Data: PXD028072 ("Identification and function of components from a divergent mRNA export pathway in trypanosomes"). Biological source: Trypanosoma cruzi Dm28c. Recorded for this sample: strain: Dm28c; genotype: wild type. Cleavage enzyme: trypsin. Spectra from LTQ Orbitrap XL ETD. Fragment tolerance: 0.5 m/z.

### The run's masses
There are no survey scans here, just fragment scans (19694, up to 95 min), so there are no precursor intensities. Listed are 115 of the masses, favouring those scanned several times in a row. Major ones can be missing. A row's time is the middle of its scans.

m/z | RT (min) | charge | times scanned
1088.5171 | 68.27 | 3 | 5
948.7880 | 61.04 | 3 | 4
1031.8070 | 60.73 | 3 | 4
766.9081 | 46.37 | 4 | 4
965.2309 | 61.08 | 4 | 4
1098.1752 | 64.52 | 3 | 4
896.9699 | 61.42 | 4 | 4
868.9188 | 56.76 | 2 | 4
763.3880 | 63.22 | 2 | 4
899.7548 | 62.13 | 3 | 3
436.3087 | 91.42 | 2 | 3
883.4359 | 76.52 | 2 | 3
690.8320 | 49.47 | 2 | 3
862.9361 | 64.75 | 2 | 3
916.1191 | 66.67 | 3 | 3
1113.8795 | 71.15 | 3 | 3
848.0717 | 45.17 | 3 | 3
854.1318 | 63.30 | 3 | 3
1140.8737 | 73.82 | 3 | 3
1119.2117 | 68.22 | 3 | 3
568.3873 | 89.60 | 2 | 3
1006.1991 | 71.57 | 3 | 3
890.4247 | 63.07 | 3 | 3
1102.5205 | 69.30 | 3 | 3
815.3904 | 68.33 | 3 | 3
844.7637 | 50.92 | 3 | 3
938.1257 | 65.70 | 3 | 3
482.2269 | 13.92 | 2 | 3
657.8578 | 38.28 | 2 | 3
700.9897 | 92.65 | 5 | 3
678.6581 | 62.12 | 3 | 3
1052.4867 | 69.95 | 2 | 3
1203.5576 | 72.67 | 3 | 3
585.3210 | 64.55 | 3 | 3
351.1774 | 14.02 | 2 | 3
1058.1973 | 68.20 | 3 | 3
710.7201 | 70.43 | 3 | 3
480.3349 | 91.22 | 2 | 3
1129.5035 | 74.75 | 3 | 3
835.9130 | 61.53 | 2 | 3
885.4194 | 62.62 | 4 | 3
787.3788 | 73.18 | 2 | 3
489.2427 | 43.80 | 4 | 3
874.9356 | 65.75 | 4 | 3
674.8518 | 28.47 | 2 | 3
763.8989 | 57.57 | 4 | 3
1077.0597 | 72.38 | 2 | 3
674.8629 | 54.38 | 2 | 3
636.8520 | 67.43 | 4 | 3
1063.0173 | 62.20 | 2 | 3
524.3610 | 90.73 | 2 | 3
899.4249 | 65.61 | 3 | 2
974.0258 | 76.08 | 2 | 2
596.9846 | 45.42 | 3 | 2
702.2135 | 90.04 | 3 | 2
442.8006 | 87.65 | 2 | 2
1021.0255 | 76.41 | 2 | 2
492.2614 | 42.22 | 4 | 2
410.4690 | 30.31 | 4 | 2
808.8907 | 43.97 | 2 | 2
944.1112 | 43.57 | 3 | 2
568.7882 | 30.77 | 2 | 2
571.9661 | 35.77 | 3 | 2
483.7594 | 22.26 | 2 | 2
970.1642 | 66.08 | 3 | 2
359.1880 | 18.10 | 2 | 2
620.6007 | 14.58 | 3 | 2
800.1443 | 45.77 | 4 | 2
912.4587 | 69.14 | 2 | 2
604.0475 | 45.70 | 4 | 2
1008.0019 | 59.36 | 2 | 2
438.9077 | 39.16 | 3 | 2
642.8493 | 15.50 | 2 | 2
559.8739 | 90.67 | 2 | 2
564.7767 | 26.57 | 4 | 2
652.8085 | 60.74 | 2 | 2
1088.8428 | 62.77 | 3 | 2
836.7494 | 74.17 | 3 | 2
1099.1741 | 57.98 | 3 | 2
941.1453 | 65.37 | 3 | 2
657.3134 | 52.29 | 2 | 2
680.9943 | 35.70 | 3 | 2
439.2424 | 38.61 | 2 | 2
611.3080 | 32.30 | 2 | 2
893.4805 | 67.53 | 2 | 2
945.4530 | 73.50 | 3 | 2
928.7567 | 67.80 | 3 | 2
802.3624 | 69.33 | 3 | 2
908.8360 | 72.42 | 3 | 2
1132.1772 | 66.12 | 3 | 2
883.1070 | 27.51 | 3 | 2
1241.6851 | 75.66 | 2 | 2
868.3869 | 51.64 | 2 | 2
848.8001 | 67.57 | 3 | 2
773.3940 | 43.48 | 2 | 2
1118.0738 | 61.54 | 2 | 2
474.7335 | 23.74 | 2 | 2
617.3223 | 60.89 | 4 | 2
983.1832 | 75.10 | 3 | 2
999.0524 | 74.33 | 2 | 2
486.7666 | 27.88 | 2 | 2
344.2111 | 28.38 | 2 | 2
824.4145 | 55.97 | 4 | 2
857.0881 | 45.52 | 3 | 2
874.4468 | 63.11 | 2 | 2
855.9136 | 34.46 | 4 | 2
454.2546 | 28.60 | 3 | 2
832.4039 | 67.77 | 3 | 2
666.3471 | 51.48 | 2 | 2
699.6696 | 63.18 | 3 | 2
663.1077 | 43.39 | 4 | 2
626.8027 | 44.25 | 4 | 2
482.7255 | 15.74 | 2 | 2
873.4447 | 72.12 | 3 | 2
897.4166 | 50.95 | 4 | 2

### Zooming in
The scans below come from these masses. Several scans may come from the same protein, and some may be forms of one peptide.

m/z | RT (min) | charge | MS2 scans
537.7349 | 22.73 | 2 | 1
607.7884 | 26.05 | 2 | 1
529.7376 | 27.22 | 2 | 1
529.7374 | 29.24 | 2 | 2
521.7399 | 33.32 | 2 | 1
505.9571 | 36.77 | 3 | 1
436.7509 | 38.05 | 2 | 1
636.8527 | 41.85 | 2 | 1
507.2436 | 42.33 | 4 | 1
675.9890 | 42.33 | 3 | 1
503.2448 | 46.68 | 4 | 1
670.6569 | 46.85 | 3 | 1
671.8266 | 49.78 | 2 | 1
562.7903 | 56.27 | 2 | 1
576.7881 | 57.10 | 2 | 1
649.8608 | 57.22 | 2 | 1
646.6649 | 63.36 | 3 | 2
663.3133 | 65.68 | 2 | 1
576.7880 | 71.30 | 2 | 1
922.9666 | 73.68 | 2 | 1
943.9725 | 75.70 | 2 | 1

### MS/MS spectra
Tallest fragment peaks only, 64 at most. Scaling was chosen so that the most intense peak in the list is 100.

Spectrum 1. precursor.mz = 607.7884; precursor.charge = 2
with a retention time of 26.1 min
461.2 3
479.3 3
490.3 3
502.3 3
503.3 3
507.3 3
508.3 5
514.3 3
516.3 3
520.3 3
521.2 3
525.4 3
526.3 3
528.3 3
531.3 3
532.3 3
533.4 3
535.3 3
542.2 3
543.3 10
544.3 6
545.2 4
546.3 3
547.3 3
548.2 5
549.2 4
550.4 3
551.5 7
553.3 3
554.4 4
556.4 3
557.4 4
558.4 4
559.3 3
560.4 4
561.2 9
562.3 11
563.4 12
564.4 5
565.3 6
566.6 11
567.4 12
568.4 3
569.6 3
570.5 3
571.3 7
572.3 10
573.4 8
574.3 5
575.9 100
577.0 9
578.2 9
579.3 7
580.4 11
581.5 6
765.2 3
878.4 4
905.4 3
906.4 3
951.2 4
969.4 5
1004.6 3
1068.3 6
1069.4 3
Suggested sequence: RMMM[+15.9949]TSGASVK (long shot); else RMM[+15.9949]MTSGASVK (long shot); else RM[+15.9949]MMTSGASVK (long shot)
The doubt is over which residue is modified.
Source protein: ADP/ATP translocase (TCDM_00508, V5BWX9), if the peptide is right
Fragment matches, taking the likeliest candidate: y5 (461.2), b9 (969.4), b10 (1068.3), b10 13C (1069.4)

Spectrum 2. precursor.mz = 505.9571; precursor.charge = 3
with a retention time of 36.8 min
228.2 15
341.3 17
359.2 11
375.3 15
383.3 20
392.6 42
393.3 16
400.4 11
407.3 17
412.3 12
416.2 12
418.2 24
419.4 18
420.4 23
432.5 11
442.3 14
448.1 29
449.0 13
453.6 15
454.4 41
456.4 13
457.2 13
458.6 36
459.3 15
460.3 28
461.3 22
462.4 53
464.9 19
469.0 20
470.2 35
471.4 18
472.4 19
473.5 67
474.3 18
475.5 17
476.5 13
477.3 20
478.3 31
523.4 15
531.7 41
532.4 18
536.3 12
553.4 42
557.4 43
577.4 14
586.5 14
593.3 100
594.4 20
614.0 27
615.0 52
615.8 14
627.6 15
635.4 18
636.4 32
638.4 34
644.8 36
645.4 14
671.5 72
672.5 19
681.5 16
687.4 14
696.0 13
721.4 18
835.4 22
Suggested sequence: VKLLVQNQGEM[+15.9949]IK (near certain)
Source protein: ADP/ATP translocase (TCDM_00508, V5BWX9)
Fragment matches: y3 (407.3), y4 (536.3), y5 (593.3), y6 (721.4), y7 (835.4), y7^2 (418.2), y9^2 (531.7), y11^2 (644.8), b2 (228.2), b4 (454.4), b5 (553.4), b6 (681.5), b8^2 (462.4), b3 or b6^2 (341.3), y5 13C (594.4)

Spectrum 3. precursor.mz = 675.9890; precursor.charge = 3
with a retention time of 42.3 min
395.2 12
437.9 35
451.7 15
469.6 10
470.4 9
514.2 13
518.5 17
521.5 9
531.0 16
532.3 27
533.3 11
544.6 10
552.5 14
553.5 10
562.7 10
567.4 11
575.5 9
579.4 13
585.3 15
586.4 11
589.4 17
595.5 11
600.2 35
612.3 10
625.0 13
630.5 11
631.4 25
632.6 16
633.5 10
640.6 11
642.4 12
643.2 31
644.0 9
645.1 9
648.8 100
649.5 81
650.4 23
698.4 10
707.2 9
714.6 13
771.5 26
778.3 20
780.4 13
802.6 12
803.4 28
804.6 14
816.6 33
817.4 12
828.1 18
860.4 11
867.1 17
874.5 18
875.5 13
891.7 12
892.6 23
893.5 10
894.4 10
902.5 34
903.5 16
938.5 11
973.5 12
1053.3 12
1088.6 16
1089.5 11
Suggested sequence: LDRPYTGVADC[+57.0215]FVHTM[+15.9949]K (near certain)
Source protein: ADP/ATP translocase (TCDM_00508, V5BWX9)
Fragment matches: y3 (395.2), y4 (532.3), y5 (631.4), y6 (778.3), y7 (938.5), y9^2 (562.7), y10^2 (612.3), y15^3 (600.2), b7 (803.4), b8 (902.5), b8^2 (451.7), b9 (973.5), b10 (1088.6), b11^2 (625.0), b12^2 (698.4), b14^2 (816.6), b15^2 (867.1), y4-H2O (514.2), y4 13C (533.3), b7 13C (804.6), b8 13C (903.5), b10 13C (1089.5)

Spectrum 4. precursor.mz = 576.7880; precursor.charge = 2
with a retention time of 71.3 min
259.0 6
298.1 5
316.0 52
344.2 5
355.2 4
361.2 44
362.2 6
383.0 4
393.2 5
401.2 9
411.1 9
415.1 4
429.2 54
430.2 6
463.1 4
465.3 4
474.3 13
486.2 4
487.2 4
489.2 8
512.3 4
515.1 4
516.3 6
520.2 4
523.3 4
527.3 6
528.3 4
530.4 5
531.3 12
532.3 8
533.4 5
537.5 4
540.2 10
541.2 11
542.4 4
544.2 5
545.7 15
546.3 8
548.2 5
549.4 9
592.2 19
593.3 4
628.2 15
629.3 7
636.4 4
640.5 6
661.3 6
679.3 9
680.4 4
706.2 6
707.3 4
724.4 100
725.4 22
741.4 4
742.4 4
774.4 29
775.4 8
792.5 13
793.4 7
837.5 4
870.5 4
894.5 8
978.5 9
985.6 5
Suggested sequence: [+27.9949]-TEGLYSLWR (very likely)
Source protein: ADP/ATP translocase (TCDM_00508, V5BWX9)
Fragment matches: y2 (361.2), y3 (474.3), y5 (724.4), y6 (837.5), y7 (894.5), b2 (259.0), b3 (316.0), b4 (429.2), b5 (592.2), b6 (679.3), b7 (792.5), b8 (978.5), y2-NH3 (344.2), b3-H2O (298.1), b6-H2O (661.3), b7-H2O (774.4), a4 (401.2), y2 13C (362.2), b4 13C (430.2), b5 13C (593.3), b6 13C (680.4), y5 13C (725.4), b7-H2O 13C (775.4), b7 13C (793.4)

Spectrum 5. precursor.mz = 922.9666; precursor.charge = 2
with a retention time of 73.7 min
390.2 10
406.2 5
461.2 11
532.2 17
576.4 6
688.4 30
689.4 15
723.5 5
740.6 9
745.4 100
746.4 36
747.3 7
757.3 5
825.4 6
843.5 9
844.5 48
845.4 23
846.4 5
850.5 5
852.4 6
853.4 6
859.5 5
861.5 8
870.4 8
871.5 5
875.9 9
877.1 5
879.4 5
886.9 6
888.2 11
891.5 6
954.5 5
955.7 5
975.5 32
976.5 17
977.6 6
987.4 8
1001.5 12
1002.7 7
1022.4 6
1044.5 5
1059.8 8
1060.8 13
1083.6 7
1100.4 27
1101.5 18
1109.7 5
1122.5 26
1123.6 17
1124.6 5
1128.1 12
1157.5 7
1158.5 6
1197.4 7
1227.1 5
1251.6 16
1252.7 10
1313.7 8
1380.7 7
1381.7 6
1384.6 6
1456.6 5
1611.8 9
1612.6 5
Suggested sequence: LGFFEEFMVGGVAAGVSK (near certain)
Source protein: ADP/ATP translocase (TCDM_00508, V5BWX9)
Fragment matches: y4 (390.2), y5 (461.2), y6 (532.2), y8 (688.4), y9 (745.4), y10 (844.5), y11 (975.5), y12 (1122.5), y13 (1251.6), y14 (1380.7), b7 (870.4), b8 (1001.5), b9 (1100.4), b10 (1157.5), b12 (1313.7), b13 (1384.6), b16 (1611.8), b5-H2O (576.4), b7-H2O (852.4), y8 13C (689.4), y9 13C (746.4), y10 13C (845.4), b7 13C (871.5), y11 13C (976.5), b8 13C (1002.7), b9 13C (1101.5), y12 13C (1123.6), b10 13C (1158.5), y13 13C (1252.7), y14 13C (1381.7), b16 13C (1612.6)

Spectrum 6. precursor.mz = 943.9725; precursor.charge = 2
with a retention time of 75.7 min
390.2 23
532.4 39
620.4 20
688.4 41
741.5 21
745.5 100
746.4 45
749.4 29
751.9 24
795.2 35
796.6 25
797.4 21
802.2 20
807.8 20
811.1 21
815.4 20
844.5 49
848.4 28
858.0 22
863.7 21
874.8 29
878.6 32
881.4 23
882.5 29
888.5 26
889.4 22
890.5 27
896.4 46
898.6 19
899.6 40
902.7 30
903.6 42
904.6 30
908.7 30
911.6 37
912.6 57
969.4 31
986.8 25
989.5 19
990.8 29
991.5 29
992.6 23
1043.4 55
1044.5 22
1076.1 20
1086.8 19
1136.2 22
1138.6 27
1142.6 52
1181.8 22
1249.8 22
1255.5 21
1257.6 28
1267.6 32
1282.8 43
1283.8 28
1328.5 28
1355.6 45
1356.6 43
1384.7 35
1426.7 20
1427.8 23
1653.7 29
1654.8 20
Relative to scan 5, the neutral mass is about 42.01 Da heavier. Recurring here: that scan's y4, y6, y8, y9 and y10. Shifted by that mass: scan 5's b8 to 1043.4, b9 to 1142.6, b12 to 1355.6, b13 to 1426.7, b16 to 1653.7.
Suggested sequence: [+26.0157]-LGFFEEFM[+15.9949]VGGVAAGVSK (very likely)
Source protein: ADP/ATP translocase (TCDM_00508, V5BWX9)
Fragment matches: y4 (390.2), y6 (532.4), y8 (688.4), y9 (745.5), y10 (844.5), y11 (991.5), y12 (1138.6), y13 (1267.6), b5 (620.4), b6 (749.4), b7 (896.4), b8 (1043.4), b9 (1142.6), b12 (1355.6), b13 (1426.7), b16 (1653.7), y9 13C (746.4), y11 13C (992.6), b8 13C (1044.5), b12 13C (1356.6), b16 13C (1654.8)

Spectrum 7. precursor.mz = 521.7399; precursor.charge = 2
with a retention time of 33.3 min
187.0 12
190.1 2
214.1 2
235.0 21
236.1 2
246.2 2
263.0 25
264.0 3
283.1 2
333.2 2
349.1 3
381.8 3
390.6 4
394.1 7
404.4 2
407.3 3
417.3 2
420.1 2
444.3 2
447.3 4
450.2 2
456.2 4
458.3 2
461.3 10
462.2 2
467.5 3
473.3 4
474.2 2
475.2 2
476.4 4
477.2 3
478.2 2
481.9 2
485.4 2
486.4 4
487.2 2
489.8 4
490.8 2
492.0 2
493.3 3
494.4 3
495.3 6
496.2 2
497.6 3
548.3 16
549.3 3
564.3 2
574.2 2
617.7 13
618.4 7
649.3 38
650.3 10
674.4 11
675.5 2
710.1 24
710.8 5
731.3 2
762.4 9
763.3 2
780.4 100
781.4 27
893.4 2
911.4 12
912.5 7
Suggested sequence: MMMTSGASVK (near certain)
Source protein: ADP/ATP translocase (TCDM_00508, V5BWX9)
Fragment matches: y2 (246.2), y3 (333.2), y5 (461.3), y6 (548.3), y7 (649.3), y8 (780.4), y9 (911.4), y9^2 (456.2), b2 (263.0), b3 (394.1), b4 (495.3), y8-H2O (762.4), a2 (235.0), y5 13C (462.2), b4 13C (496.2), y6 13C (549.3), y7 13C (650.3), y8 13C (781.4), y9 13C (912.5)

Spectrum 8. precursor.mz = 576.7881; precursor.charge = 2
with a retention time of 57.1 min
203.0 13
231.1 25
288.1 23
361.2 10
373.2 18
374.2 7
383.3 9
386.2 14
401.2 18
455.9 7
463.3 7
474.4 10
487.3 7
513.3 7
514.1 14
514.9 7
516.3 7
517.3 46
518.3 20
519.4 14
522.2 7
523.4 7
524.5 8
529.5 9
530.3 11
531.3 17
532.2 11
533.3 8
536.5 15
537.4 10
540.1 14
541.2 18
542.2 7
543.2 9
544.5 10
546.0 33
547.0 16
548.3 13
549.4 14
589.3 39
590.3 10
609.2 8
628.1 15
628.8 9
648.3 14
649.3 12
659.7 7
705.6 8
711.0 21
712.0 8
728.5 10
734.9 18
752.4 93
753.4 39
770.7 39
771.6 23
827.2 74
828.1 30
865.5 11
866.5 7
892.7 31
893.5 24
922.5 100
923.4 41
Suggested sequence: TEGLYS[+27.9949]LWR (very likely)
Source protein: ADP/ATP translocase (TCDM_00508, V5BWX9)
Fragment matches: y2 (361.2), y3 (474.4), y4 (589.3), y5 (752.4), y6 (865.5), y7 (922.5), b2 (231.1), b3 (288.1), b4 (401.2), b4-H2O (383.3), a2 (203.0), a4 (373.2), y4 13C (590.3), y5 13C (753.4), y6 13C (866.5), y7 13C (923.4)

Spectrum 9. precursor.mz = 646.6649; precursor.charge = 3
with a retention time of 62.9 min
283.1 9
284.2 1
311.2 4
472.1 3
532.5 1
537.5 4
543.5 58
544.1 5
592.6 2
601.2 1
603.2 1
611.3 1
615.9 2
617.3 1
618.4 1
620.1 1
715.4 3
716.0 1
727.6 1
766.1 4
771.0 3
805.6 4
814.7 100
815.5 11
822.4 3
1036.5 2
Suggested sequence: YFPTQALNFAFKDTFK (very likely)
Source protein: ADP/ATP translocase (TCDM_00508, V5BWX9)
Fragment matches: y13^2 (766.1), y14^2 (814.7), y14^3 (543.5), y15^3 (592.6), b2 (311.2), y14-H2O^2 (805.6), a2 (283.1)

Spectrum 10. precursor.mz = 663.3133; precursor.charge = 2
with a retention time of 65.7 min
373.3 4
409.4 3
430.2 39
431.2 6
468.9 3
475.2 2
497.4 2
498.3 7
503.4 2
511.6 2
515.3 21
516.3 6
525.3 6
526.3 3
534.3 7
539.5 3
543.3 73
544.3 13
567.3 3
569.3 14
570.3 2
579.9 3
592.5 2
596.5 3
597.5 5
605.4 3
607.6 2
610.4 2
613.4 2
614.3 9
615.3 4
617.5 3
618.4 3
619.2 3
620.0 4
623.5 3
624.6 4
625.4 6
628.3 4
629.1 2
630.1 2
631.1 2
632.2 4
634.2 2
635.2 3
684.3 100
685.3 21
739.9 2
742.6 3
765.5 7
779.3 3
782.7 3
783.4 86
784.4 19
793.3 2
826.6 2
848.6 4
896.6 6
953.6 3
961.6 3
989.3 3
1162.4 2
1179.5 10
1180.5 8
Suggested sequence: [-17.0265]-QFNGLVDC[+57.0215]YVK (near certain)
Source protein: ADP/ATP translocase (TCDM_00508, V5BWX9)
Fragment matches: y3 (409.4), y4 (569.3), y5 (684.3), y6 (783.4), y7 (896.6), y8 (953.6), y9^2 (534.3), b3 (373.3), b4 (430.2), b5 (543.3), b10 (1179.5), b6-NH3 (625.4), a5 (515.3), a6 (614.3), b4 13C (431.2), b5 13C (544.3), y4 13C (570.3), y5 13C (685.3), y6 13C (784.4), b10 13C (1180.5)

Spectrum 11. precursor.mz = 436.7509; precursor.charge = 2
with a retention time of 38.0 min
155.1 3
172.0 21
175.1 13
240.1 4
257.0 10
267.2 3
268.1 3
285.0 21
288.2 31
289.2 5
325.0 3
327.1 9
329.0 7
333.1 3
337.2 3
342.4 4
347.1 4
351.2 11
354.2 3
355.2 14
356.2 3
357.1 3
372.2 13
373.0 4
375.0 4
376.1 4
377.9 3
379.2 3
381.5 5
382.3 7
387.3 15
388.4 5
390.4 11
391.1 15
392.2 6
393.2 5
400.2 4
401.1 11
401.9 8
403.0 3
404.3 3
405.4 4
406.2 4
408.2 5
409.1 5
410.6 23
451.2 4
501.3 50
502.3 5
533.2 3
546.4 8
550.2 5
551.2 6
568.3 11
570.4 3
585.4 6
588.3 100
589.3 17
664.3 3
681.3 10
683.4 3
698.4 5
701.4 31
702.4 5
Suggested sequence: GNLSNVLR (near certain)
Source protein: ADP/ATP translocase (TCDM_00508, V5BWX9)
Fragment matches: y1 (175.1), y2 (288.2), y3 (387.3), y4 (501.3), y5 (588.3), y6 (701.4), y6^2 (351.2), b2 (172.0), b3 (285.0), b4 (372.2), b6 (585.4), b7 (698.4), y5-H2O (570.4), y6-H2O (683.4), b2-NH3 (155.1), b3-H2O (267.2), b3-NH3 (268.1), b4-H2O (354.2), b4-NH3 (355.2), b6-NH3 (568.3), b7-NH3 (681.3), a3 (257.0), b4-NH3 13C (356.2), b4 13C (373.0), y3 13C (388.4), y4 13C (502.3), y5 13C (589.3), y6 13C (702.4)

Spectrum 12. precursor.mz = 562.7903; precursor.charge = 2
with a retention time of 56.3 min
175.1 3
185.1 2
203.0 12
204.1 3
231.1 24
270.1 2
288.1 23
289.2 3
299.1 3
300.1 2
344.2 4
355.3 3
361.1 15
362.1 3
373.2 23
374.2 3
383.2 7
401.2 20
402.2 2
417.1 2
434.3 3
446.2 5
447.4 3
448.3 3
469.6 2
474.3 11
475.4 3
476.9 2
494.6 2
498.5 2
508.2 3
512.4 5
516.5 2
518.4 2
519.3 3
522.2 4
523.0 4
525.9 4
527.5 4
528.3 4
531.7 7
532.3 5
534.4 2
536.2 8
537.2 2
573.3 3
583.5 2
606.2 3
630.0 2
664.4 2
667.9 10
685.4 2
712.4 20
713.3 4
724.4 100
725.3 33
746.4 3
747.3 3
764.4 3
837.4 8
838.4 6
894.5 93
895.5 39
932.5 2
Relative to scan 4, this peptide measures about 28.00 Da lighter. Recurring here: that scan's y2, y3, y5, y6 and y7. Moved by the same mass: that scan's b2 to 231.1, b3 to 288.1, b4 to 401.2, b7 to 764.4.
Suggested sequence: TEGLYSLWR (near certain)
Source protein: ADP/ATP translocase (TCDM_00508, V5BWX9)
Fragment matches: y1 (175.1), y2 (361.1), y3 (474.3), y5 (724.4), y6 (837.4), y7 (894.5), b2 (231.1), b3 (288.1), b4 (401.2), b7 (764.4), y2-NH3 (344.2), b3-H2O (270.1), b4-H2O (383.2), b7-H2O (746.4), b8-H2O (932.5), a2 (203.0), a4 (373.2), a5 (536.2), y2 13C (362.1), b4 13C (402.2), y3 13C (475.4), y5 13C (725.3), y7 13C (895.5)

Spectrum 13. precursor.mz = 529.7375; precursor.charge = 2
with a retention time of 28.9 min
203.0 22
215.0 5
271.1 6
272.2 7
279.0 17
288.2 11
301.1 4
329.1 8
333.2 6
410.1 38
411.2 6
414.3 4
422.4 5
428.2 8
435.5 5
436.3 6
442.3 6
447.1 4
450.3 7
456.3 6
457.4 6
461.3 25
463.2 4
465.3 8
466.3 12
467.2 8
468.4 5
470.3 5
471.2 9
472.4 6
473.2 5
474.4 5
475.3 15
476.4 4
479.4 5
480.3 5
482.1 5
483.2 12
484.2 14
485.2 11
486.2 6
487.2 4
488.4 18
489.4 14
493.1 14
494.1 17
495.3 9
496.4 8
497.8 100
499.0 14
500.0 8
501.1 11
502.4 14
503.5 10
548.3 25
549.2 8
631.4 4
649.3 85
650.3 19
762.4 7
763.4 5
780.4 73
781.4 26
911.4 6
Against scan 7, the neutral mass is about 16.00 Da heavier. Recurring here: scan 7's y3, y5, y6, y7, y8, y9 and y9^2. Shifted by that mass: that scan's b2 to 279.0, b3 to 410.1.
Suggested sequence: M[+15.9949]MMTSGASVK (very likely); else MM[+15.9949]MTSGASVK (long shot)
The doubt is over which residue is modified.
Source protein: ADP/ATP translocase (TCDM_00508, V5BWX9)
Fragment matches, taking the likeliest candidate: y3 (333.2), y5 (461.3), y6 (548.3), y7 (649.3), y8 (780.4), y9 (911.4), y9^2 (456.3), b2 (279.0), b3 (410.1), y7-H2O (631.4), y8-H2O (762.4), b4-H2O (493.1), b4-NH3 (494.1), a4 (483.2), b3 13C (411.2), y6 13C (549.2), y7 13C (650.3), y8 13C (781.4)

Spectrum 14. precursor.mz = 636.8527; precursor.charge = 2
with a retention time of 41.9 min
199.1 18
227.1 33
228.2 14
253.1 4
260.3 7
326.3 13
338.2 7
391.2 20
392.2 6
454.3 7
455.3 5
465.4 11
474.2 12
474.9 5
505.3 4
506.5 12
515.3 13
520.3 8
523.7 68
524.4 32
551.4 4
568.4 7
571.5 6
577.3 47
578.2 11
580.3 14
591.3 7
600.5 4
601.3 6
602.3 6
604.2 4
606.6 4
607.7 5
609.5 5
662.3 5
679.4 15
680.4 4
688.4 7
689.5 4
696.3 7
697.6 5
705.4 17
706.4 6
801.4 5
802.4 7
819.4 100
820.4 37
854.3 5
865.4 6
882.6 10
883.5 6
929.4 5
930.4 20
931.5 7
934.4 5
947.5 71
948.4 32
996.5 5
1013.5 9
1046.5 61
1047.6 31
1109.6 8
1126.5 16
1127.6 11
Suggested sequence: LLVQNQGEMIK (near certain)
Source protein: ADP/ATP translocase (TCDM_00508, V5BWX9)
Fragment matches: y2 (260.3), y3 (391.2), y4 (520.3), y5 (577.3), y6 (705.4), y7 (819.4), y8 (947.5), y8^2 (474.2), y9 (1046.5), y9^2 (523.7), y10^2 (580.3), b2 (227.1), b3 (326.3), b4 (454.3), b5 (568.4), b6 (696.3), b8 (882.6), b9 (1013.5), b10 (1126.5), y6-NH3 (688.4), y7-H2O (801.4), y7-NH3 (802.4), y8-H2O (929.4), y8-NH3 (930.4), y8-H2O^2 (465.4), b5-NH3 (551.4), b6-NH3 (679.4), b8-NH3 (865.4), b9-NH3 (996.5), b10-NH3 (1109.6), a2 (199.1), y3 13C (392.2), y5 13C (578.2), b6-NH3 13C (680.4), y6 13C (706.4), y7 13C (820.4), b8 13C (883.5), y8-NH3 13C (931.5), y8 13C (948.4), y9 13C (1047.6), b10 13C (1127.6)

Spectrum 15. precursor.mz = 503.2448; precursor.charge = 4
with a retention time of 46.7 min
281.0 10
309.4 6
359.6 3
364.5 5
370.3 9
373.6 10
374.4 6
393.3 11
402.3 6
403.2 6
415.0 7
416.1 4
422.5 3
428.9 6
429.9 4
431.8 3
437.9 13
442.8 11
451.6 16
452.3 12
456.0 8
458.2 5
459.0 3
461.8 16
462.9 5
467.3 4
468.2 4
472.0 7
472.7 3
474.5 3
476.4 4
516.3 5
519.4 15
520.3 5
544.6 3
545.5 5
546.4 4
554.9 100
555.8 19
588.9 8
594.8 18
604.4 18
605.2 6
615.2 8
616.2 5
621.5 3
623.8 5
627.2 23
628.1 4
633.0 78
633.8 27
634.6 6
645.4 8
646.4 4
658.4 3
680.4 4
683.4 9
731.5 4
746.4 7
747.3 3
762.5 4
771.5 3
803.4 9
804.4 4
Relative to scan 3, this peptide measures about 16.00 Da lighter. Recurring here: scan 3's b7 and b8^2. Moved by the same mass, divided by the ion's charge: scan 3's y4 to 516.3, y6 to 762.5, y9^2 to 554.9, y10^2 to 604.4, y15^3 to 594.8.
Suggested sequence: LDRPYTGVADC[+57.0215]FVHTMK (near certain)
Source protein: ADP/ATP translocase (TCDM_00508, V5BWX9)
Fragment matches: y4 (516.3), y6 (762.5), y7^2 (461.8), y8^2 (519.4), y9^2 (554.9), y9^3 (370.3), y10^2 (604.4), y11^2 (633.0), y12^2 (683.4), y15^3 (594.8), b5 (645.4), b6 (746.4), b6^2 (373.6), b7 (803.4), b8^2 (451.6), b8-H2O^2 (442.8), b5-H2O or y16-H2O^3 (627.2), b5 13C (646.4), b6 13C (747.3), b7 13C (804.4)

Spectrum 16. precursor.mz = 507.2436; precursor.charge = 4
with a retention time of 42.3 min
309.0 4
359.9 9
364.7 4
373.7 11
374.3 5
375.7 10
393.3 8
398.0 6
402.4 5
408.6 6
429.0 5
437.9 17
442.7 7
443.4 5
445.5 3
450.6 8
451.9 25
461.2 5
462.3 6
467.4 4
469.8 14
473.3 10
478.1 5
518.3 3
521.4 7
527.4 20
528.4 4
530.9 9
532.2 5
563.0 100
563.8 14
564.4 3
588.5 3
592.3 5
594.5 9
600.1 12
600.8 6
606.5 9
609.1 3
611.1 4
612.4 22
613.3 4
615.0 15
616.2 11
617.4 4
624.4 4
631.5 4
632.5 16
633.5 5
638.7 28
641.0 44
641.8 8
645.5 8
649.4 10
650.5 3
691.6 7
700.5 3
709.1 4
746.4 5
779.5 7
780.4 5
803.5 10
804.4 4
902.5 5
Same neutral mass as scan 3, at another charge and at about the same time. The peaks in common include that scan's b7, b8, b8^2, y9^2, y10^2 and y15^3.
Suggested sequence: LDRPYTGVADC[+57.0215]FVHTM[+15.9949]K (near certain)
Source protein: ADP/ATP translocase (TCDM_00508, V5BWX9)
Fragment matches: y7^2 (469.8), y8^2 (527.4), y9^2 (563.0), y9^3 (375.7), y10^2 (612.4), y11^2 (641.0), y15^3 (600.1), b5 (645.5), b6 (746.4), b6^2 (373.7), b7 (803.5), b8 (902.5), b8^2 (451.9), b7 13C (804.4)

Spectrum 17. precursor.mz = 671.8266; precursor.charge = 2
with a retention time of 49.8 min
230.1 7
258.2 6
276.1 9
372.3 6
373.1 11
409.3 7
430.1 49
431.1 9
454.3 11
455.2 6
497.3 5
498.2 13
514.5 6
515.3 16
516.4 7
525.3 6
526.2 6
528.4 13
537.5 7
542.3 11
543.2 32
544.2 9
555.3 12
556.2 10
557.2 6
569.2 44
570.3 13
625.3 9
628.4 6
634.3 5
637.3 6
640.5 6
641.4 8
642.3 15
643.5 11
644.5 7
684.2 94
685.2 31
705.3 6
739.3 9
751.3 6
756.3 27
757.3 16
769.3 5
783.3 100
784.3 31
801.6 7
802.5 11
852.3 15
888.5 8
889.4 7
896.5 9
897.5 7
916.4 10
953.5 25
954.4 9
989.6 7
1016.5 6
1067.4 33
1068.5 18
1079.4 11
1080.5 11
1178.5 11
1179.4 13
Against scan 10, the neutral mass is about 17.03 Da heavier. The peaks in common include scan 10's y3, y4, y5, y6, y7 and y8.
Suggested sequence: QFNGLVDC[+57.0215]YVK (near certain)
Source protein: ADP/ATP translocase (TCDM_00508, V5BWX9)
Fragment matches: y3 (409.3), y4 (569.2), y5 (684.2), y6 (783.3), y7 (896.5), y8 (953.5), y9 (1067.4), b2 (276.1), y9-H2O^2 (525.3), b2-H2O (258.2), b3-H2O (372.3), b3-NH3 (373.1), b4-NH3 (430.1), b5-H2O (542.3), b5-NH3 (543.2), b6-H2O (641.4), b6-NH3 (642.3), b7-H2O (756.3), b8-H2O (916.4), b9-H2O (1079.4), b10-H2O (1178.5), b10-NH3 (1179.4), b4-NH3 13C (431.1), b5-NH3 13C (544.2), y4 13C (570.3), y5 13C (685.2), y6 13C (784.3), y8 13C (954.4), y9 13C (1068.5)

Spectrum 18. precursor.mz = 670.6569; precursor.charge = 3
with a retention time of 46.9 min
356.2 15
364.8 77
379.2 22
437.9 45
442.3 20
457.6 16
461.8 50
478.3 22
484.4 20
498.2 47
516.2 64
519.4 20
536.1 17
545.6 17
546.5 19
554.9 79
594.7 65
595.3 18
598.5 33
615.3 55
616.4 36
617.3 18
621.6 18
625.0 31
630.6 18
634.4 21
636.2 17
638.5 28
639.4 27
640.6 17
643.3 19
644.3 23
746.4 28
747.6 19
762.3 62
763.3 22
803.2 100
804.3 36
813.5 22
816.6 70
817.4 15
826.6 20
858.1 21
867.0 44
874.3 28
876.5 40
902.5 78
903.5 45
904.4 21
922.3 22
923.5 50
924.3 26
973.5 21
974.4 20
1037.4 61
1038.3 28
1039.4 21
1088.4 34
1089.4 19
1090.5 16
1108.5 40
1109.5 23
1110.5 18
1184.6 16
Same neutral mass as scan 15, at another charge and at about the same time. The peaks in common include scan 15's b6, b7, y4, y6, y7^2, y8^2, y9^2 and y15^3.
Suggested sequence: LDRPYTGVADC[+57.0215]FVHTMK (near certain)
Source protein: ADP/ATP translocase (TCDM_00508, V5BWX9)
Fragment matches: y3 (379.2), y4 (516.2), y5 (615.3), y6 (762.3), y7 (922.3), y7^2 (461.8), y8 (1037.4), y8^2 (519.4), y9 (1108.5), y9^2 (554.9), y14^2 (813.5), y15^3 (594.7), b6 (746.4), b7 (803.2), b8 (902.5), b9 (973.5), b10 (1088.4), b11^2 (625.0), b14^2 (816.6), b15^2 (867.0), b9-H2O^2 (478.3), b16-H2O^2 (923.5), y6 13C (763.3), b7 13C (804.3), b8 13C (903.5), y8 13C (1038.3), b10 13C (1089.4), y9 13C (1109.5)

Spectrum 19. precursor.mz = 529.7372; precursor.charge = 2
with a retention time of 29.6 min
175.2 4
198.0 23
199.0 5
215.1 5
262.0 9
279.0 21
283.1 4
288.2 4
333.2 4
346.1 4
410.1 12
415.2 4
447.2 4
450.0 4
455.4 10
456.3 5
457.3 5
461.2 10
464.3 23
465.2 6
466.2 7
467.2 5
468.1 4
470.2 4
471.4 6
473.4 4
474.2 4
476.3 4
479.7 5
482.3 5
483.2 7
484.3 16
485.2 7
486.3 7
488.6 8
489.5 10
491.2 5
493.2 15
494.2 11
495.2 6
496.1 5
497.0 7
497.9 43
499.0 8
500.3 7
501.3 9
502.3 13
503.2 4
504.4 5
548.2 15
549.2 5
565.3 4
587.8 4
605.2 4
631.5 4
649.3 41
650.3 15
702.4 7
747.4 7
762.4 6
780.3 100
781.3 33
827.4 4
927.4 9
The same precursor as scan 13. A modification may sit on another residue here, which would move the fragments between the two sites. Recurring here: scan 13's b2, b3, y3, y5, y6, y7 and y8.
Suggested sequence: MM[+15.9949]MTSGASVK (very likely)
Source protein: ADP/ATP translocase (TCDM_00508, V5BWX9)
Fragment matches: y3 (333.2), y5 (461.2), y6 (548.2), y7 (649.3), y8 (780.3), y9 (927.4), y9^2 (464.3), b2 (279.0), b3 (410.1), y8-H2O (762.4), y9-H2O^2 (455.4), b2-NH3 (262.0), b4-H2O (493.2), a4 (483.2), y6 13C (549.2), y7 13C (650.3), y8 13C (781.3)

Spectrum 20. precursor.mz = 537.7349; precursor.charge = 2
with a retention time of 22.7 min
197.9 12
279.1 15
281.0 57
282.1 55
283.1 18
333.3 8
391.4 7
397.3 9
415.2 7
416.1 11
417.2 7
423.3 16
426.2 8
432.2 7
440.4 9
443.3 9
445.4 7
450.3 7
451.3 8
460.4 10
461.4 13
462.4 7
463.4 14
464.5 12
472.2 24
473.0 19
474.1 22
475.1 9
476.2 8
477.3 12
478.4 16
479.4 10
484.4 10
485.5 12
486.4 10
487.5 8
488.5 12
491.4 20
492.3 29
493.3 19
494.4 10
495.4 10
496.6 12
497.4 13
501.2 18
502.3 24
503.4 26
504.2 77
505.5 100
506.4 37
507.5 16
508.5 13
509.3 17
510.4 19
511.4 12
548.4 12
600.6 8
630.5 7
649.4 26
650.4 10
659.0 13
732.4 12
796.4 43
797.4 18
Compared with scan 13, the neutral mass is about 15.99 Da heavier. Shared peaks include that scan's b2, y3, y5, y6 and y7. Shifted by that mass: that scan's b3 to 426.2, y8 to 796.4.
Suggested sequence: MM[+15.9949]M[+15.9949]TSGASVK (likely); else M[+15.9949]MM[+15.9949]TSGASVK (long shot)
The doubt is over which residue is modified.
Source protein: ADP/ATP translocase (TCDM_00508, V5BWX9)
Fragment matches, taking the likeliest candidate: y3 (333.3), y5 (461.4), y6 (548.4), y7 (649.4), y8 (796.4), b2 (279.1), b3 (426.2), y7 13C (650.4), y8 13C (797.4)

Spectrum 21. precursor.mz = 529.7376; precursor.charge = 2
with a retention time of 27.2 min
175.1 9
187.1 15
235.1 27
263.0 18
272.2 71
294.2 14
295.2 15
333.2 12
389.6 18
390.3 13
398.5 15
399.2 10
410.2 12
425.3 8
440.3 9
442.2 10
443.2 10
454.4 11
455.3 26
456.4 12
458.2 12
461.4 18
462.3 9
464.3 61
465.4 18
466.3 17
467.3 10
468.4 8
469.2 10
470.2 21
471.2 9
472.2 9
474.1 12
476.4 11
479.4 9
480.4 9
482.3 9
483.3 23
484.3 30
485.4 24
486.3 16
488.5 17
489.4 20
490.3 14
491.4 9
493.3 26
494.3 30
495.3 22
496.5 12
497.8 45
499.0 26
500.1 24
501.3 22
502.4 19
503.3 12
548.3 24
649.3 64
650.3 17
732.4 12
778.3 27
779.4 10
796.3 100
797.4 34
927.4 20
The same precursor as scan 13, but 2 min earlier. A modification may sit on another residue here, which would move the fragments between the two sites. The peaks in common include that scan's b3, y3, y5, y6 and y7.
Suggested sequence: MMM[+15.9949]TSGASVK (near certain)
Source protein: ADP/ATP translocase (TCDM_00508, V5BWX9)
Fragment matches: y3 (333.2), y5 (461.4), y6 (548.3), y7 (649.3), y8 (796.3), y9 (927.4), y9^2 (464.3), b2 (263.0), b3 (410.2), y5-H2O (443.2), y8-H2O (778.3), a2 (235.1), y7 13C (650.3), y8-H2O 13C (779.4), y8 13C (797.4)

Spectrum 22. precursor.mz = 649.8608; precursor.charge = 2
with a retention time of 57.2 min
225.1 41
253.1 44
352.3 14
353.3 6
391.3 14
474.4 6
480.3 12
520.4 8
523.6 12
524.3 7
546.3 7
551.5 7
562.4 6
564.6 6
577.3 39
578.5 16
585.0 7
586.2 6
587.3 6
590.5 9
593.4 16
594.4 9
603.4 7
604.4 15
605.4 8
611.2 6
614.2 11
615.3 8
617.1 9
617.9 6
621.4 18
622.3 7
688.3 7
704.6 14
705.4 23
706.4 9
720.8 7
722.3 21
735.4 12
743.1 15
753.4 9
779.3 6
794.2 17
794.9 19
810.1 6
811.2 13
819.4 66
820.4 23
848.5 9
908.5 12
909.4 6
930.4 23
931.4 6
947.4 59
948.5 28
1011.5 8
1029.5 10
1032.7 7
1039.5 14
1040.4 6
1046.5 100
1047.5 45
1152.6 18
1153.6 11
Against scan 14, this peptide measures about 26.02 Da heavier. The peaks in common include that scan's y3, y4, y5, y6, y7, y8, y8^2 and y9. Shifted by that mass: scan 14's b2 to 253.1, b3 to 352.3, b4 to 480.3, b6 to 722.3, b8 to 908.5.
Suggested sequence: [+26.0157]-LLVQNQGEMIK (likely)
Source protein: ADP/ATP translocase (TCDM_00508, V5BWX9), if the peptide is right
Fragment matches: y3 (391.3), y4 (520.4), y5 (577.3), y6 (705.4), y7 (819.4), y8 (947.4), y8^2 (474.4), y9 (1046.5), b2 (253.1), b3 (352.3), b4 (480.3), b6 (722.3), b7 (779.3), b8 (908.5), b9 (1039.5), b10 (1152.6), y6-NH3 (688.3), y8-NH3 (930.4), y9-NH3 (1029.5), a2 (225.1), a9 (1011.5), y5 13C (578.5), y6 13C (706.4), y7 13C (820.4), b8 13C (909.4), y8-NH3 13C (931.4), y8 13C (948.5), b9 13C (1040.4), y9 13C (1047.5), b10 13C (1153.6)

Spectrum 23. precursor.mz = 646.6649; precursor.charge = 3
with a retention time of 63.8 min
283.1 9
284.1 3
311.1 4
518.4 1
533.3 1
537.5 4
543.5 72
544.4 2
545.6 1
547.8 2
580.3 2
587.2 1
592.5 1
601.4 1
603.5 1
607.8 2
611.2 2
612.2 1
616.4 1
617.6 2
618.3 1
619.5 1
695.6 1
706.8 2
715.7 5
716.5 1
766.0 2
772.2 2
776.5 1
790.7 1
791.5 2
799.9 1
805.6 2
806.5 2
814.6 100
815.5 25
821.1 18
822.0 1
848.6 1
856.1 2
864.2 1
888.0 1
Same precursor as scan 9. The peaks in common include that scan's b2, y13^2, y14^2 and y14^3.
Suggested sequence: YFPTQALNFAFKDTFK (very likely)
Source protein: ADP/ATP translocase (TCDM_00508, V5BWX9)
Fragment matches: y12^2 (715.7), y13^2 (766.0), y14^2 (814.6), y14^3 (543.5), b2 (311.1), b7 (821.1), a2 (283.1), b7 13C (822.0)

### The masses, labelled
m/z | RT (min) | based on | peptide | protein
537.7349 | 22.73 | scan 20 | MM[+15.9949]M[+15.9949]TSGASVK (site uncertain) | ADP/ATP translocase (V5BWX9)
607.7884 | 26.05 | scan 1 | RMMM[+15.9949]TSGASVK (only a guess) | ADP/ATP translocase (V5BWX9), if the peptide is right
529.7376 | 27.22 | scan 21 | MMM[+15.9949]TSGASVK | ADP/ATP translocase (V5BWX9)
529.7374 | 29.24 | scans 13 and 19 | MM[+15.9949]MTSGASVK | ADP/ATP translocase (V5BWX9)
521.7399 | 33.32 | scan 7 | MMMTSGASVK | ADP/ATP translocase (V5BWX9)
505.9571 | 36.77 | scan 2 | VKLLVQNQGEM[+15.9949]IK | ADP/ATP translocase (V5BWX9)
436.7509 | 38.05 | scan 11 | GNLSNVLR | ADP/ATP translocase (V5BWX9)
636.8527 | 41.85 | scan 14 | LLVQNQGEMIK | ADP/ATP translocase (V5BWX9)
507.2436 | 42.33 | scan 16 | LDRPYTGVADC[+57.0215]FVHTM[+15.9949]K | ADP/ATP translocase (V5BWX9)
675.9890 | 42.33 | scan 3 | LDRPYTGVADC[+57.0215]FVHTM[+15.9949]K | ADP/ATP translocase (V5BWX9)
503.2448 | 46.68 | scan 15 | LDRPYTGVADC[+57.0215]FVHTMK | ADP/ATP translocase (V5BWX9)
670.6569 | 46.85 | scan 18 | LDRPYTGVADC[+57.0215]FVHTMK | ADP/ATP translocase (V5BWX9)
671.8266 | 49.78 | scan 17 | QFNGLVDC[+57.0215]YVK | ADP/ATP translocase (V5BWX9)
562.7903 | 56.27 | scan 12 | TEGLYSLWR | ADP/ATP translocase (V5BWX9)
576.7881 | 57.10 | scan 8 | TEGLYS[+27.9949]LWR | ADP/ATP translocase (V5BWX9)
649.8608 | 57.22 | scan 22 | [+26.0157]-LLVQNQGEMIK (uncertain) | ADP/ATP translocase (V5BWX9), if the peptide is right
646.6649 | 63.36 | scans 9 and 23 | YFPTQALNFAFKDTFK | ADP/ATP translocase (V5BWX9)
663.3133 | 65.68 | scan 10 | [-17.0265]-QFNGLVDC[+57.0215]YVK | ADP/ATP translocase (V5BWX9)
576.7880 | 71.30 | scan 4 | [+27.9949]-TEGLYSLWR | ADP/ATP translocase (V5BWX9)
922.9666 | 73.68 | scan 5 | LGFFEEFMVGGVAAGVSK | ADP/ATP translocase (V5BWX9)
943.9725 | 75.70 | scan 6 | [+26.0157]-LGFFEEFM[+15.9949]VGGVAAGVSK | ADP/ATP translocase (V5BWX9)

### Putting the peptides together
- Scans 2, 3, 4, 5, 6, 7, 8, 9, 10, 11, 12, 13, 14, 15, 16, 17, 18, 19, 20, 21 and 23: 9 peptides of ADP/ATP translocase (TCDM_00508, V5BWX9). These scans cover residues 11-28, 37-49, 53-102, 160-170 and 242-251 of its 314 residues. Scans 1 and 22 may belong here too.